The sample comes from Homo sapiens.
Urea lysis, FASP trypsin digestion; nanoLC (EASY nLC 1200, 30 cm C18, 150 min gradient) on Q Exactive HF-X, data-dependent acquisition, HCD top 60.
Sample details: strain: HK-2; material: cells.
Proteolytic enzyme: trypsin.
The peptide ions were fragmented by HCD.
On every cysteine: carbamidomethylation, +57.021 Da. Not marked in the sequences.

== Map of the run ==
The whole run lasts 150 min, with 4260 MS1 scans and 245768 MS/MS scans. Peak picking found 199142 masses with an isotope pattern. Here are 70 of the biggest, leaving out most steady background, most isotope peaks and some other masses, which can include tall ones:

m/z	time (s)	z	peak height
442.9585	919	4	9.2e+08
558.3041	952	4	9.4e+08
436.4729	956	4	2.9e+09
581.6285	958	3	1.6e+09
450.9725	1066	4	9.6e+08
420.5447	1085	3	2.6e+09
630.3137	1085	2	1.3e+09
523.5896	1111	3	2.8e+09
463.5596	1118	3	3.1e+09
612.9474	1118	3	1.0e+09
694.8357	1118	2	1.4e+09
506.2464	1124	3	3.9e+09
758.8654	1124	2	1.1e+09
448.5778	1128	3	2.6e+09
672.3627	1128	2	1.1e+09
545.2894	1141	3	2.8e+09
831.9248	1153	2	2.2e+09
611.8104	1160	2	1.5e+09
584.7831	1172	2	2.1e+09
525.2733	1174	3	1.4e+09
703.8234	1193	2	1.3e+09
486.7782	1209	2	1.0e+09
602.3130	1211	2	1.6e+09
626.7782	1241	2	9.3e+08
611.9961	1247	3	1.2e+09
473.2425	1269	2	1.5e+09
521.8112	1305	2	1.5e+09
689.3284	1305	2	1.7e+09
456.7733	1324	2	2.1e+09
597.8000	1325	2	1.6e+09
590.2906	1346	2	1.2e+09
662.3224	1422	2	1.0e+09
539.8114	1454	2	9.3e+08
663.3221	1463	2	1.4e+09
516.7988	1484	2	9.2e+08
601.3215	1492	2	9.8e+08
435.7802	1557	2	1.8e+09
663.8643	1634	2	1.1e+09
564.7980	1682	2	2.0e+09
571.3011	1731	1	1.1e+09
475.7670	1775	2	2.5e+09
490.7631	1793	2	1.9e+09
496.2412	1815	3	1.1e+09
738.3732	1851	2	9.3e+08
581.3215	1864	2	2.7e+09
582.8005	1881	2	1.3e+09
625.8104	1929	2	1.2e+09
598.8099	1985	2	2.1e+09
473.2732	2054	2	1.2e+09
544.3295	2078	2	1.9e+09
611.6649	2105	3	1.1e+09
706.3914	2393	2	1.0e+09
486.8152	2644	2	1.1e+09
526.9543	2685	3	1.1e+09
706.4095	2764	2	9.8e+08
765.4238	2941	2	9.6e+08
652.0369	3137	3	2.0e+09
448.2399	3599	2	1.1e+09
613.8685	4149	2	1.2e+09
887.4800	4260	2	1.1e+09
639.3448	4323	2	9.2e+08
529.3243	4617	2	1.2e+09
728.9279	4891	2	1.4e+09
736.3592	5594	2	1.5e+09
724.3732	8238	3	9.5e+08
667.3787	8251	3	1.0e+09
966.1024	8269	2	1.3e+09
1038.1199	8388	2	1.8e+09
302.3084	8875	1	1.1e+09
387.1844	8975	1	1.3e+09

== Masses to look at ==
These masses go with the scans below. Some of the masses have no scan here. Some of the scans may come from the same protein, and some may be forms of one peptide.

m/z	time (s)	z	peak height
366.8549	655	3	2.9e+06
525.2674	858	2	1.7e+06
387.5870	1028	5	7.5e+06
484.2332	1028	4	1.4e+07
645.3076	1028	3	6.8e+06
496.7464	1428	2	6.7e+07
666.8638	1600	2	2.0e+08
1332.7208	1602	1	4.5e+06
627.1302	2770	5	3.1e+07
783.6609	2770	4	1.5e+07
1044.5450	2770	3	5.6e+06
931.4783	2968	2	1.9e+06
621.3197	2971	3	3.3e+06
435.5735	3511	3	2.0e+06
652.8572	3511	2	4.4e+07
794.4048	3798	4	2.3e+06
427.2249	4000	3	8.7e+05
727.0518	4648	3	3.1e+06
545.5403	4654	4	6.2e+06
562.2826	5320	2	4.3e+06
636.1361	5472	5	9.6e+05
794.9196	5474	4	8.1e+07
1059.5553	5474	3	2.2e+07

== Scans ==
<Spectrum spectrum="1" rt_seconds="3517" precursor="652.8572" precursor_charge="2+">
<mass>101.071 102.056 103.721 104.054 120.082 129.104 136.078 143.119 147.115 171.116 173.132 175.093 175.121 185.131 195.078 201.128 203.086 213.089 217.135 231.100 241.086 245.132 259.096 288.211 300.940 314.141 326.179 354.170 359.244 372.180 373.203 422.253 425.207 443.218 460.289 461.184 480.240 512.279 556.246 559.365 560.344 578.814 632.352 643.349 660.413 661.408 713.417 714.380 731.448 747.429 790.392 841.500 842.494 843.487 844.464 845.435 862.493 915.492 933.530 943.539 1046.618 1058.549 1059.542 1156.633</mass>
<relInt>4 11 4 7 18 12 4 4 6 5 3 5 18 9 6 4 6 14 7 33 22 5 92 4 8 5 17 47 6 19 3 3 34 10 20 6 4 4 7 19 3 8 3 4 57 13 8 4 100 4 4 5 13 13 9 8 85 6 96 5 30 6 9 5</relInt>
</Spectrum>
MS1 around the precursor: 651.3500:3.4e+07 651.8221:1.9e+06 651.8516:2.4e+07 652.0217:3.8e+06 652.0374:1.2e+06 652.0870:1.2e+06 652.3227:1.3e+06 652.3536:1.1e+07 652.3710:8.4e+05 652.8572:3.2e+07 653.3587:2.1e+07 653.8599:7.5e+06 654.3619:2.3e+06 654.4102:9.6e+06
Sequence: EEIAMATVTALR, probability 99%
Protein: Fructose-bisphosphate aldolase A (ALDOA, P04075) (or a close relative)
Assigned peaks:
- y7, 731.448
- y9, 933.530
- b2, 259.096
- y8, 862.493
- y6, 660.413
- b3-H2O, 354.170
- b4-H2O, 425.207
- a2, 231.100
- y10, 1046.618
- b2-H2O, 241.086
- y4, 460.289
- b3, 372.180
- y5, 559.365
- y1, 175.121
- a1, 102.056
- b4, 443.218
- int. IA, 185.131
- immonium M, 104.054
- b5-H2O, 556.246
- y3, 359.244
- int. AM, 203.086
- int. AM-CO, 175.093
- int. TV, 201.128
- y2, 288.211
- int. TV-CO, 173.132

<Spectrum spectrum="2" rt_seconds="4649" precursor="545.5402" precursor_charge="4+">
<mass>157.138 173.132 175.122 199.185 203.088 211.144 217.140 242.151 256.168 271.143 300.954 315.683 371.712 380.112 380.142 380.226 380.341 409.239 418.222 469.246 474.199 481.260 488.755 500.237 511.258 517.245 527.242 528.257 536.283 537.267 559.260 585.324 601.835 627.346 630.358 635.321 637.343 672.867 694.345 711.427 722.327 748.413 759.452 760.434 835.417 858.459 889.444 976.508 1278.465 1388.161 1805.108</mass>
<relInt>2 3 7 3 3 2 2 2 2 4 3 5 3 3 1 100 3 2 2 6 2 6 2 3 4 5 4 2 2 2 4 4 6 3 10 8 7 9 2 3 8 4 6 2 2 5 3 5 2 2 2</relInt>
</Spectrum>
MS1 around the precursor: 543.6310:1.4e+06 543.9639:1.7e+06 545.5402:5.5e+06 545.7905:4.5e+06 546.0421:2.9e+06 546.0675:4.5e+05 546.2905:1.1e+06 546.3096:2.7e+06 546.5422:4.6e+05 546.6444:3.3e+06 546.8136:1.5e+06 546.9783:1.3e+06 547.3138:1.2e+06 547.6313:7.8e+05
Sequence: MALENYLAALQSDPPRPHR, probability 90%
Protein: Amyloid beta precursor like protein 2 (APLP2, Q06481)
Assigned peaks:
- y6 2+, 380.226
- y12 2+, 672.867
- b6, 722.327
- y11 2+, 637.343
- y1, 175.122
- y10 2+, 601.835
- y8 2+, 481.260
- y6, 759.452
- b5, 559.260
- y6-NH3 2+, 371.712
- b2, 203.088
- b7, 835.417
- y9-H2O 2+, 536.283
- y3, 409.239
- int. LQ, 242.151
- int. LAA, 256.168

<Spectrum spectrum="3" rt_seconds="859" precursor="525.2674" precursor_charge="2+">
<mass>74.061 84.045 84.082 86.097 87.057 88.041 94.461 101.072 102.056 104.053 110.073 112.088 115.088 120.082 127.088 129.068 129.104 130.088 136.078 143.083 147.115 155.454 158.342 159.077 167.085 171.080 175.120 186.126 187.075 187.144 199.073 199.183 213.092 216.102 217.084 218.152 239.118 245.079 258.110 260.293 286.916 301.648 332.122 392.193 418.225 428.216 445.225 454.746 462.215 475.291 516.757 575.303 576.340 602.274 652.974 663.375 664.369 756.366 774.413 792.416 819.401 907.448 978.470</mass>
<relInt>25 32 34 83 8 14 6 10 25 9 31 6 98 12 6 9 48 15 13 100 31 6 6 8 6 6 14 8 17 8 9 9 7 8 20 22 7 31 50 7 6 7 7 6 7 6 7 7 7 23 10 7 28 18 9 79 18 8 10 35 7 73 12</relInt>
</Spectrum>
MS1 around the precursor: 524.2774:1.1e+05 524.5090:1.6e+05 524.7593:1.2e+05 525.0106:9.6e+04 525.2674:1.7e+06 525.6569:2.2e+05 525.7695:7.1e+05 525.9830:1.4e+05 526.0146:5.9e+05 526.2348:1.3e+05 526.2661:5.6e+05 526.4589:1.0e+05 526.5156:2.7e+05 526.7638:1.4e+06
Sequence: AADESTGSIAK, probability 99%
Protein: Fructose-bisphosphate aldolase A (ALDOA, P04075)
Assigned peaks:
- b2, 143.083
- a2, 115.088
- immonium L/I, 86.097
- y7, 663.375
- y9, 907.448
- b3, 258.110
- y1-H2O, 129.104
- y8, 792.416
- immonium K-NH3, 84.082
- immonium E-H2O, 84.045
- y1, 147.115
- int. DE, 245.079
- y6, 576.340
- immonium T, 74.061
- immonium E, 102.056
- y5, 475.291
- y2, 218.152
- int. ES, 217.084
- int. AD, 187.075
- y1-NH3, 130.088
- immonium D, 88.041
- y10, 978.470
- y8-H2O, 774.413
- prec-NH3 2+, 516.757
- int. ES-H2O, 199.073
- int. TG, 159.077
- y9-H2O 2+, 445.225

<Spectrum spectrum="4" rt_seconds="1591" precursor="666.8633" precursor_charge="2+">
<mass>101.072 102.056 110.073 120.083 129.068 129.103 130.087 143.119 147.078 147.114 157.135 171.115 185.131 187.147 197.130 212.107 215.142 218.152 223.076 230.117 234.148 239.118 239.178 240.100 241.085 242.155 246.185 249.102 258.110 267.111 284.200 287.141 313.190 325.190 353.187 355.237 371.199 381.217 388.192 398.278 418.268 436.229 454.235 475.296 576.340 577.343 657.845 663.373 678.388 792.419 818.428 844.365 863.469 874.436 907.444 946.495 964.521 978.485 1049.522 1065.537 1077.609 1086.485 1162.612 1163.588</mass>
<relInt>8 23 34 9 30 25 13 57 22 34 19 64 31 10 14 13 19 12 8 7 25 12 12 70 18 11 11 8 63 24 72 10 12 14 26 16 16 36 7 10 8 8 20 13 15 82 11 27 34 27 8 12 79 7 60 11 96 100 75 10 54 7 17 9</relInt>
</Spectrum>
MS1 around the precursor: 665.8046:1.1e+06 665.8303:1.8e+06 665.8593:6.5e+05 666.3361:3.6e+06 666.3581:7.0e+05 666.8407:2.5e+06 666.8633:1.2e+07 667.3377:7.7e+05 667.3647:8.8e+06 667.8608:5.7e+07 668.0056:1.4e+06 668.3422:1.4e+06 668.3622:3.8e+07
Compared with scan 3, the neutral mass is about 283.19 Da heavier. The peaks in common include scan 3's y1, y2, y5, y6, y7, y8, y9 and y10.
Sequence: GILAADESTGSIAK, probability 99%
Protein: Fructose-bisphosphate aldolase A (ALDOA, P04075)
Assigned peaks:
- y10, 978.485
- y11, 1049.522
- b3, 284.200
- b2, 171.115
- int. AAD, 258.110
- y9, 907.444
- a2, 143.119
- y1, 147.114
- y7, 663.373
- y8, 792.419
- y1-H2O, 129.103
- immonium E, 102.056
- y12, 1162.612
- b4, 355.237
- int. LAAD, 371.199
- y6, 576.340
- y1-NH3, 130.087
- y5, 475.296
- y2, 218.152
- y4, 418.268

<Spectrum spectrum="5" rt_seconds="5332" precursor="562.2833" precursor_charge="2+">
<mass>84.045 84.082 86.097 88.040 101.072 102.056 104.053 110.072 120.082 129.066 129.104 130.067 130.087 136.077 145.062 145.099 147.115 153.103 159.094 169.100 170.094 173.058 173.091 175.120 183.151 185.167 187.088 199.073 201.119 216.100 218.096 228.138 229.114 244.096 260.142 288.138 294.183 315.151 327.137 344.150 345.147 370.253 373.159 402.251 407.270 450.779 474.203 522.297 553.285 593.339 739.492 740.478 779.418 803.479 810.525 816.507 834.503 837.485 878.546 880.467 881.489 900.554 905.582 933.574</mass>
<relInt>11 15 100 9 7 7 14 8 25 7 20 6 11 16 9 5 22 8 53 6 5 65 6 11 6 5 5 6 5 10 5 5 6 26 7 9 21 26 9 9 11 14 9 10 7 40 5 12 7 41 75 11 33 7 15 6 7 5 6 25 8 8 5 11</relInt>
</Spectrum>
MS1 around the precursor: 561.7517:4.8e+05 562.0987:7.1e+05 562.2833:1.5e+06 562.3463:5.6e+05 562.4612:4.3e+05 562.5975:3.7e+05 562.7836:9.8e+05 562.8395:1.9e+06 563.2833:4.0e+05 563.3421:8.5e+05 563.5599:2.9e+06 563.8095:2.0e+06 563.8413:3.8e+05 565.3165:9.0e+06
Sequence: DGATWADIFK, probability 99%
Protein: Putative phospholipase B-like 2 (PLBD2, Q8NHP8)
Assigned peaks:
- immonium L/I, 86.097
- b2, 173.058
- immonium W, 159.094
- y5, 593.339
- y6, 779.418
- b3, 244.096
- y7, 880.467
- immonium F, 120.082
- y1, 147.115
- y2, 294.183
- y1-H2O, 129.104
- immonium K-NH3, 84.082
- y4, 522.297
- y1-NH3, 130.087
- b4, 345.147
- a3, 216.100
- b4-H2O, 327.137
- int. TW, 288.138
- a1, 88.040
- a2, 145.062
- y3, 407.270
- int. GA, 129.066
- int. GA-CO, 101.072
- int. TW-CO, 260.142
- int. TWAD, 474.203

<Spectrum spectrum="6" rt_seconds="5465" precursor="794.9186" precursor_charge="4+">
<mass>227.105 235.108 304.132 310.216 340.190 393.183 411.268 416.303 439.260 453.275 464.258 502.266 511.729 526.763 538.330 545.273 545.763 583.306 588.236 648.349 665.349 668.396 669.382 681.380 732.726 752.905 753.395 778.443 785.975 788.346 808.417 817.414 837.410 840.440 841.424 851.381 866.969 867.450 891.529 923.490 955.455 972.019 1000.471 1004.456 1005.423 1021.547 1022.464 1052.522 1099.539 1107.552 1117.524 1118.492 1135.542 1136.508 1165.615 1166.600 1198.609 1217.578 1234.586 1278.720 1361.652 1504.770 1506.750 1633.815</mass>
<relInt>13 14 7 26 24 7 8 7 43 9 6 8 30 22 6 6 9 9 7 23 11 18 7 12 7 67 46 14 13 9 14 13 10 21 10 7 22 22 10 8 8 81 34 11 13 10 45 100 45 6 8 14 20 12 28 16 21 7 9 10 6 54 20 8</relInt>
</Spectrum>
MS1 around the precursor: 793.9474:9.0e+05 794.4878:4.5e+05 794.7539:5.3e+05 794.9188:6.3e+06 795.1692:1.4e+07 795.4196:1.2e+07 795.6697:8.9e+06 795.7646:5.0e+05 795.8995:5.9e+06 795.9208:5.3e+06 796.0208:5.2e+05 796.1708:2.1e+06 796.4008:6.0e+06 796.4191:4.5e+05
Sequence: YASICQQNGIVPIVEPEILPDGDHDLKR, probability 90%
Protein: Fructose-bisphosphate aldolase A (ALDOA, P04075) (or a close relative)
Assigned peaks:
- y9, 1052.522
- y17 2+, 972.019
- y13 2+, 752.905
- y13, 1504.770
- int. PIVE, 439.260
- y10, 1165.615
- int. IVP, 310.216
- int. PEI, 340.190
- y17 3+, 648.349
- y9 2+, 526.763
- y7, 840.440
- b10, 1135.542
- y5, 668.396
- y14-H2O 2+, 808.417
- b2, 235.108
- b10-NH3, 1118.492
- b9-NH3, 1005.423
- y14 2+, 817.414
- int. EP, 227.105
- y18 3+, 681.380
- int. PIVEPE, 665.349
- y18 2+, 1021.547
- y10 2+, 583.306
- b11, 1234.586
- int. PEIL, 453.275
- y14, 1633.815
- y16 2+, 923.490
- y8, 955.455
- y13 3+, 502.266
- b10-H2O, 1117.524
- y3, 416.303
- b11-NH3, 1217.578
- b3-H2O, 304.132
- b7, 851.381
- y14 3+, 545.273

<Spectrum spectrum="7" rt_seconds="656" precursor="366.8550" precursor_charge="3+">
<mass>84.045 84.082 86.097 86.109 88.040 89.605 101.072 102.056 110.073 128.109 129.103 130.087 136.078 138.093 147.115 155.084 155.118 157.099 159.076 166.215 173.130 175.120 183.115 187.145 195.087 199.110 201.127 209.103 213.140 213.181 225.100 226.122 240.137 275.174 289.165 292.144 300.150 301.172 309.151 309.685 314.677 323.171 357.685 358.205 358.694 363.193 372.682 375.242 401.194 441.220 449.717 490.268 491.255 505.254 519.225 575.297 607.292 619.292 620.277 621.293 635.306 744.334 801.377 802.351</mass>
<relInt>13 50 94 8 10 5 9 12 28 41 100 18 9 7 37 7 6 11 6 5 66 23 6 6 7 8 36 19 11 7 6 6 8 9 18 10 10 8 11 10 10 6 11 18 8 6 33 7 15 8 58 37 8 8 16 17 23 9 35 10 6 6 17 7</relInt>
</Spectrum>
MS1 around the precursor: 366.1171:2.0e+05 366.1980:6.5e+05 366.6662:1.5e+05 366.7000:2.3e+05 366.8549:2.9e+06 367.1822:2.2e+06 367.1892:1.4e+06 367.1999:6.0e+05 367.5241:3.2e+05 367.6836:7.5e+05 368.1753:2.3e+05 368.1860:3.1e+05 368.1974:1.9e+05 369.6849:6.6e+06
Sequence: VTPGHACTQK, probability 99%
Protein: Fructose-bisphosphate aldolase A (ALDOA, P04075)
Assigned peaks:
- y1-H2O, 129.103
- a2, 173.130
- y8 2+, 449.717
- immonium K-NH3, 84.082
- y1, 147.115
- b2, 201.127
- y6 2+, 372.682
- immonium H, 110.073
- y5, 607.292
- y1-NH3, 130.087
- y3-H2O, 358.205
- y7, 801.377
- y4-NH3, 519.225
- y7 2+, 401.194
- immonium Q-NH3, 84.045
- int. PGH, 292.144
- y8 3+, 300.150
- y2, 275.174
- immonium Q, 101.072
- y2 2+, 138.093
- b2-H2O, 183.115

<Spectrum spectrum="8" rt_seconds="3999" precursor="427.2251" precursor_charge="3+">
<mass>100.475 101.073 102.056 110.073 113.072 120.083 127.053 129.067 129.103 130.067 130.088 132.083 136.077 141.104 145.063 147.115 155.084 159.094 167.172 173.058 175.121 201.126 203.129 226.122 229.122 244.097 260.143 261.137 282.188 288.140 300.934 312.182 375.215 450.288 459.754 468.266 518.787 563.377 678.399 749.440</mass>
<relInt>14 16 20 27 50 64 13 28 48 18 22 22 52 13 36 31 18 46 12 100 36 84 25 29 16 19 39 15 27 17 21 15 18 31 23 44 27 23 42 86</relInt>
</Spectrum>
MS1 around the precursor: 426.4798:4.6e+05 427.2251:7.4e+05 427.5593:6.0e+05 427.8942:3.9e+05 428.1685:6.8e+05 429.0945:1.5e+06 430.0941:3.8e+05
Against scan 5, the neutral mass is about 156.10 Da heavier. Shared peaks include scan 5's b2 and b3. Moved by the same mass: that scan's y2 to 450.288 (y3 here), y3 to 563.377 (y4 here), y4 to 678.399 (y5 here), y5 to 749.440 (y6 here).
Sequence: DGATWADIFKR, probability 99%
Protein: Putative phospholipase B-like 2 (PLBD2, Q8NHP8)
Assigned peaks:
- b2, 173.058
- y6, 749.440
- int. DI-CO, 201.126
- immonium F, 120.083
- immonium W, 159.094
- y7 2+, 468.266
- y5, 678.399
- int. TW-CO, 260.143
- y1, 175.121
- a2, 145.063
- y3, 450.288
- int. GA, 129.067
- y4 2+, 282.188
- y8 2+, 518.787
- y7-NH3 2+, 459.754
- y4, 563.377
- b3, 244.097
- y6 2+, 375.215
- int. TW, 288.140
- int. DI, 229.122
- int. GA-CO, 101.073

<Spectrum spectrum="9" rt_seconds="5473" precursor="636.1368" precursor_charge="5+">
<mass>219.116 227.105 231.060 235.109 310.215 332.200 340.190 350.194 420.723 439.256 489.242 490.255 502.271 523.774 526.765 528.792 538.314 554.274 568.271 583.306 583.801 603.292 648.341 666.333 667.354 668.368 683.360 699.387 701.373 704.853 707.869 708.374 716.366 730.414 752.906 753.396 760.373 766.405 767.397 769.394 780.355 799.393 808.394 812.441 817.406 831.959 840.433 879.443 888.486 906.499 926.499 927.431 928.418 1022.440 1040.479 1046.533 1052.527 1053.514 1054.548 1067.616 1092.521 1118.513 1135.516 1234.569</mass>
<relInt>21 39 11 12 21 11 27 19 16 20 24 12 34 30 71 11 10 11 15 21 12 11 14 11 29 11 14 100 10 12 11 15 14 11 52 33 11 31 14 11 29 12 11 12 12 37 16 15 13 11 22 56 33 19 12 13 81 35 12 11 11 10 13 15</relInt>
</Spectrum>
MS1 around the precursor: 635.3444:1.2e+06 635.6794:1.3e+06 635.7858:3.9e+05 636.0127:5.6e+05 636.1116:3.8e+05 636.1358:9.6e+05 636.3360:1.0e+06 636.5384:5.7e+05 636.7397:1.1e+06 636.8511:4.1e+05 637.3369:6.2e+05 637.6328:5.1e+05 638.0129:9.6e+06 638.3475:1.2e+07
The same neutral mass as scan 6, in a different charge state and at about the same time. Recurring here: that scan's y7, y9, y9 2+, y10 2+, y13 2+, y13 3+, y14 2+ and y17 3+.
Sequence: YASICQQNGIVPIVEPEILPDGDHDLKR, probability 90%
Protein: Fructose-bisphosphate aldolase A (ALDOA, P04075) (or a close relative)
Assigned peaks:
- y9, 1052.527
- y9 2+, 526.765
- y13 2+, 752.906
- y13 3+, 502.271
- int. PEI, 340.190
- int. IVP, 310.215
- y10 2+, 583.306
- int. PIVE, 439.256
- b9, 1022.440
- y7, 840.433
- y7 2+, 420.723
- b11, 1234.569
- y17 3+, 648.341
- b10, 1135.516
- y14 2+, 817.406
- b2, 235.109
- y14-H2O 2+, 808.394
- b10-NH3, 1118.513
Probable co-eluting peptide: AFLASPEYVNLPINGNGK/3 at m/z 635.35, with b2 219.116, b3 332.200, y5 489.242, y7 699.387, b7 716.366

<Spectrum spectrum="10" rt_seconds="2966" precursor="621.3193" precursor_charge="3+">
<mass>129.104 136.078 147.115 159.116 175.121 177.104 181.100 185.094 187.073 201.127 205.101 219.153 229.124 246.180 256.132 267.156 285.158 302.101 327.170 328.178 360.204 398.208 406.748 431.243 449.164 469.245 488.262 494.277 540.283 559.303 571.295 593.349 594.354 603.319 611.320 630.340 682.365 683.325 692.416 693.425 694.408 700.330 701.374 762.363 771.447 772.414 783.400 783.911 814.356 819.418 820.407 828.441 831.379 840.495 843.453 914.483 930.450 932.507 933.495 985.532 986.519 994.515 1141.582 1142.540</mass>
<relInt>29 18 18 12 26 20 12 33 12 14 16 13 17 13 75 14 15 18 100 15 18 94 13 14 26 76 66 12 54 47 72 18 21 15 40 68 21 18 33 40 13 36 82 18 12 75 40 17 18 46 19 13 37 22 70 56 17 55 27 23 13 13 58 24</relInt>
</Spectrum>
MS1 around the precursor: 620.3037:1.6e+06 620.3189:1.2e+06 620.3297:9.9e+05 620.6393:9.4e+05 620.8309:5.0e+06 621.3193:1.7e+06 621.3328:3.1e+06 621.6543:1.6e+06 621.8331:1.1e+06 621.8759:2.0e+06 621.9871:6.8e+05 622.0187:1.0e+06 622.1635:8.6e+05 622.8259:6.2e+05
Sequence: NKVDENMVIDETLDVK, probability 90%
Protein: Amyloid beta precursor like protein 2 (APLP2, Q06481)
Assigned peaks:
- y8-H2O, 914.483
- y8, 932.507
- y7, 819.418
- b7, 831.379
- b6, 700.330
- y1-H2O, 129.104
- b7-NH3, 814.356
- y1, 147.115
- b8, 930.450
- b4 2+, 229.124
- y2, 246.180

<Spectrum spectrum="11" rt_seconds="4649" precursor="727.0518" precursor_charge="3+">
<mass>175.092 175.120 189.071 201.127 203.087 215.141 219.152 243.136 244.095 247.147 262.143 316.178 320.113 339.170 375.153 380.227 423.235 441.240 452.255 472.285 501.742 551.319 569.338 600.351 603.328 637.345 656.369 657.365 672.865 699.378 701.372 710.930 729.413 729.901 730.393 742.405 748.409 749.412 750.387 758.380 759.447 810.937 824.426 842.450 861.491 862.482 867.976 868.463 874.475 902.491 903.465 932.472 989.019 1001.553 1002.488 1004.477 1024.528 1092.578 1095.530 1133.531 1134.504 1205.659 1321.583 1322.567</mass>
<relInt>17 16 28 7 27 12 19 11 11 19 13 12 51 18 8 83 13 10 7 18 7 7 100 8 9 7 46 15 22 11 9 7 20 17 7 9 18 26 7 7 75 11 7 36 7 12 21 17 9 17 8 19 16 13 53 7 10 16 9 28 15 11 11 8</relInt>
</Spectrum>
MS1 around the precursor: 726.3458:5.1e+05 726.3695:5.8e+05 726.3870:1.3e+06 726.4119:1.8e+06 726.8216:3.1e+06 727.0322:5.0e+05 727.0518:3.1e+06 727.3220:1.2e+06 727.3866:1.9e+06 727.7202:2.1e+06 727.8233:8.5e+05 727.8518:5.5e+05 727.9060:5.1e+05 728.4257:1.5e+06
Same neutral mass as scan 2, in a different charge state and at about the same time. Shared peaks include scan 2's b2, y1, y6, y6 2+, y11 2+ and y12 2+.
Sequence: MALENYLAALQSDPPRPHR, probability 99%
Protein: Amyloid beta precursor like protein 2 (APLP2, Q06481)
Assigned peaks:
- y6 2+, 380.227
- y6, 759.447
- b2, 203.087
- y12 2+, 672.865
- y15 2+, 867.976
- y13 2+, 729.413
- y16 2+, 932.472
- a2, 175.092
- y17 2+, 989.019
- y1, 175.120
- y14 2+, 810.937
- y18 2+, 1024.528
- y7, 874.475
- y6-NH3, 742.405
- y11 2+, 637.345

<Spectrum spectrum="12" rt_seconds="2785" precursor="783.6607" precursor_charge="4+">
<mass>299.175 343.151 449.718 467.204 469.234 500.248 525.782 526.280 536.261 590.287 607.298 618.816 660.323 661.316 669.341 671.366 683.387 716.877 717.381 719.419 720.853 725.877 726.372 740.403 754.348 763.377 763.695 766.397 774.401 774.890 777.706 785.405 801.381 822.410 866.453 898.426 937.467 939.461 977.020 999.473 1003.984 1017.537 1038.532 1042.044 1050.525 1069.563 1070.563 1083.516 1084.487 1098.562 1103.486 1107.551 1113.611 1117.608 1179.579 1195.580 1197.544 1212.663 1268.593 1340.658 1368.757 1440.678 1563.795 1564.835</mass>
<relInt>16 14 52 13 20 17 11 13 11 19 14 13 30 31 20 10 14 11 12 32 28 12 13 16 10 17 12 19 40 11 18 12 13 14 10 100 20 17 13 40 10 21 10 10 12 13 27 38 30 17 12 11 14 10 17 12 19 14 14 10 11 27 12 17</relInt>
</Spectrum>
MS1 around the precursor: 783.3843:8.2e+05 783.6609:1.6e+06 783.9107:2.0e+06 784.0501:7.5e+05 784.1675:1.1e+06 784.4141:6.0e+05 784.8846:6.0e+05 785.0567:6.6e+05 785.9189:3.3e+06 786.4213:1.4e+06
Compared with scan 7, this peptide measures about 2033.07 Da heavier. The peaks in common include that scan's y5, y7 and y8 2+.
Sequence: ALSDHHIYLEGTLLKPNMVTPGHACTQK, probability 99%
Protein: Fructose-bisphosphate aldolase A (ALDOA, P04075)
Assigned peaks:
- y8, 898.426
- y8 2+, 449.718
- b7, 774.401
- y9, 999.473
- b6, 661.316
- b12-H2O 2+, 660.323
- y13 2+, 720.853
- y13, 1440.678
- b18 2+, 1017.537
- b12 2+, 669.341
- b8 2+, 469.234
- b8, 937.467
- b10 2+, 590.287
- b10, 1179.579
- y9 2+, 500.248
- y10, 1098.562
- y5, 607.298
- b9 2+ isotope, 526.280
- b11 2+, 618.816
- y18 2+, 977.020
- y7, 801.381
- b13 2+, 725.877
- b14, 1563.795
- b9, 1050.525
- b13-H2O 2+ isotope, 717.381
- b9 2+, 525.782
- y4, 536.261
- b13-H2O 2+, 716.877
- b20 2+, 1117.608

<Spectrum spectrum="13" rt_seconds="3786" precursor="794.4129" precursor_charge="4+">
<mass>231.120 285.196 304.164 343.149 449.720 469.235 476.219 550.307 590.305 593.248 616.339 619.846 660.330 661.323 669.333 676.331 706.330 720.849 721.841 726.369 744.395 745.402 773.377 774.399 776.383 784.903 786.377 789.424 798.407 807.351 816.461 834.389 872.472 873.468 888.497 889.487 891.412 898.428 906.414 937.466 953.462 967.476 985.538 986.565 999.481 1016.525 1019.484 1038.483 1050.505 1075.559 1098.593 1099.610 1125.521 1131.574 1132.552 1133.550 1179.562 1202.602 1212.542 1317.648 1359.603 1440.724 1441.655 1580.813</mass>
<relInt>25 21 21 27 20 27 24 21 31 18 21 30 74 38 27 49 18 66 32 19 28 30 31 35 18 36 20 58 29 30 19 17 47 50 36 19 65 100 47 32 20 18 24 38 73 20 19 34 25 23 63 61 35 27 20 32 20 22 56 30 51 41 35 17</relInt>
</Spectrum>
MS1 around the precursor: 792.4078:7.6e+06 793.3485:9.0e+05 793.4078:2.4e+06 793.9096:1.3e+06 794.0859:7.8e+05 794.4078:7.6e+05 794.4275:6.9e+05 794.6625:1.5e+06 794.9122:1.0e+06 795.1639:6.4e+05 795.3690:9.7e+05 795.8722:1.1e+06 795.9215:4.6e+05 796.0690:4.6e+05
Sequence: unknown

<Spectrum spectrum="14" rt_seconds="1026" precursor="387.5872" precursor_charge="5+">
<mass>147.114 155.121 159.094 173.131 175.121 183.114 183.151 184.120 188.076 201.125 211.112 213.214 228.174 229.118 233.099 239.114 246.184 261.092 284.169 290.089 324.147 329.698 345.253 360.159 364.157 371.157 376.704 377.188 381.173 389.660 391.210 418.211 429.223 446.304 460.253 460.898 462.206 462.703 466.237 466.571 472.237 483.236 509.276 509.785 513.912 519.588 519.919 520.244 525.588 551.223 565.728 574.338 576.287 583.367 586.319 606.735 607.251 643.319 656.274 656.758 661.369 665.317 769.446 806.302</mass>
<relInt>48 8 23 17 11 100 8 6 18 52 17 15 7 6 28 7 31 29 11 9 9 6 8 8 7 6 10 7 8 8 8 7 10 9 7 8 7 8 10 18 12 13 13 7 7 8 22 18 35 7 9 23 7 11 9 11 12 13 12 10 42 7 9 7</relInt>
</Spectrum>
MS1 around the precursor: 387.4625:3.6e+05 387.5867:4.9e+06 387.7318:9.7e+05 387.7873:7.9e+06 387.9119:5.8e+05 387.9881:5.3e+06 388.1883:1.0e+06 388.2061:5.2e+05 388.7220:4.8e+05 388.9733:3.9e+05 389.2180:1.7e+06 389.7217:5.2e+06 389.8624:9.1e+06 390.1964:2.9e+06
Sequence: MEVCENHQHWHTVVK, probability 99%
Protein: Amyloid beta precursor like protein 2 (APLP2, Q06481)
Assigned peaks:
- y1, 147.114
- y12 3+, 525.588
- y2, 246.184
- b2, 261.092
- a2, 233.099
- immonium W, 159.094
- y3 2+, 173.131
- y8-NH3 2+, 509.276
- y11 3+, 472.237
- y5, 583.367
- y6-NH3 2+, 376.704
- y10 3+, 429.223
- y6, 769.446
- y4, 446.304
- y9 2+, 586.319
- y3, 345.253
- b3, 360.159
- y9 3+, 391.210
- y2-H2O, 228.174

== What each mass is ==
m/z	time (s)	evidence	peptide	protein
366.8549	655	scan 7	VTPGHACTQK	ALDOA
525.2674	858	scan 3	AADESTGSIAK	ALDOA
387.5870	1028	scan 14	MEVCENHQHWHTVVK	APLP2
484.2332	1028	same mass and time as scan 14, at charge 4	MEVCENHQHWHTVVK	APLP2
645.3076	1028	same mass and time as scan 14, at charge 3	MEVCENHQHWHTVVK	APLP2
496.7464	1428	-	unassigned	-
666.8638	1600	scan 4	GILAADESTGSIAK	ALDOA
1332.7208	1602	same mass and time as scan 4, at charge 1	GILAADESTGSIAK	ALDOA
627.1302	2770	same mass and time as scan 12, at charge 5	ALSDHHIYLEGTLLKPNMVTPGHACTQK	ALDOA
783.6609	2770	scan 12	ALSDHHIYLEGTLLKPNMVTPGHACTQK	ALDOA
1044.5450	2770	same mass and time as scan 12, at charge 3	ALSDHHIYLEGTLLKPNMVTPGHACTQK	ALDOA
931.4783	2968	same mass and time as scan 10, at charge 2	NKVDENMVIDETLDVK	APLP2
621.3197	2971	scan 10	NKVDENMVIDETLDVK	APLP2
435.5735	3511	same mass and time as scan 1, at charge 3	EEIAMATVTALR	ALDOA (or a close relative)
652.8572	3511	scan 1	EEIAMATVTALR	ALDOA (or a close relative)
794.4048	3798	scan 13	unassigned	-
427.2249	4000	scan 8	DGATWADIFKR	PLBD2
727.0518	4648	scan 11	MALENYLAALQSDPPRPHR	APLP2
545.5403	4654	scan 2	MALENYLAALQSDPPRPHR	APLP2
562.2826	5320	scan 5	DGATWADIFK	PLBD2
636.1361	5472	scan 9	YASICQQNGIVPIVEPEILPDGDHDLKR	ALDOA (or a close relative)
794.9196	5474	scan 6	YASICQQNGIVPIVEPEILPDGDHDLKR	ALDOA (or a close relative)
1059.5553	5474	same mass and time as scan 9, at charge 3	YASICQQNGIVPIVEPEILPDGDHDLKR	ALDOA (or a close relative)

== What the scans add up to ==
- Scans 1, 3, 4, 6, 7, 9 and 12: 6 peptides of Fructose-bisphosphate aldolase A (ALDOA, P04075). These scans cover residues 29-42, 174-201, 216-243 and 247-258 of its 364 residues. 2 of the peptides could also come from a close relative.
- Scans 2, 10, 11 and 14: 3 peptides of Amyloid beta precursor like protein 2 (APLP2, Q06481). These scans cover residues 157-171, 470-488 and 647-662 of its 763 residues.
- Scans 5 and 8: 2 peptides of Putative phospholipase B-like 2 (PLBD2, Q8NHP8). These scans cover residues 358-368 of its 589 residues.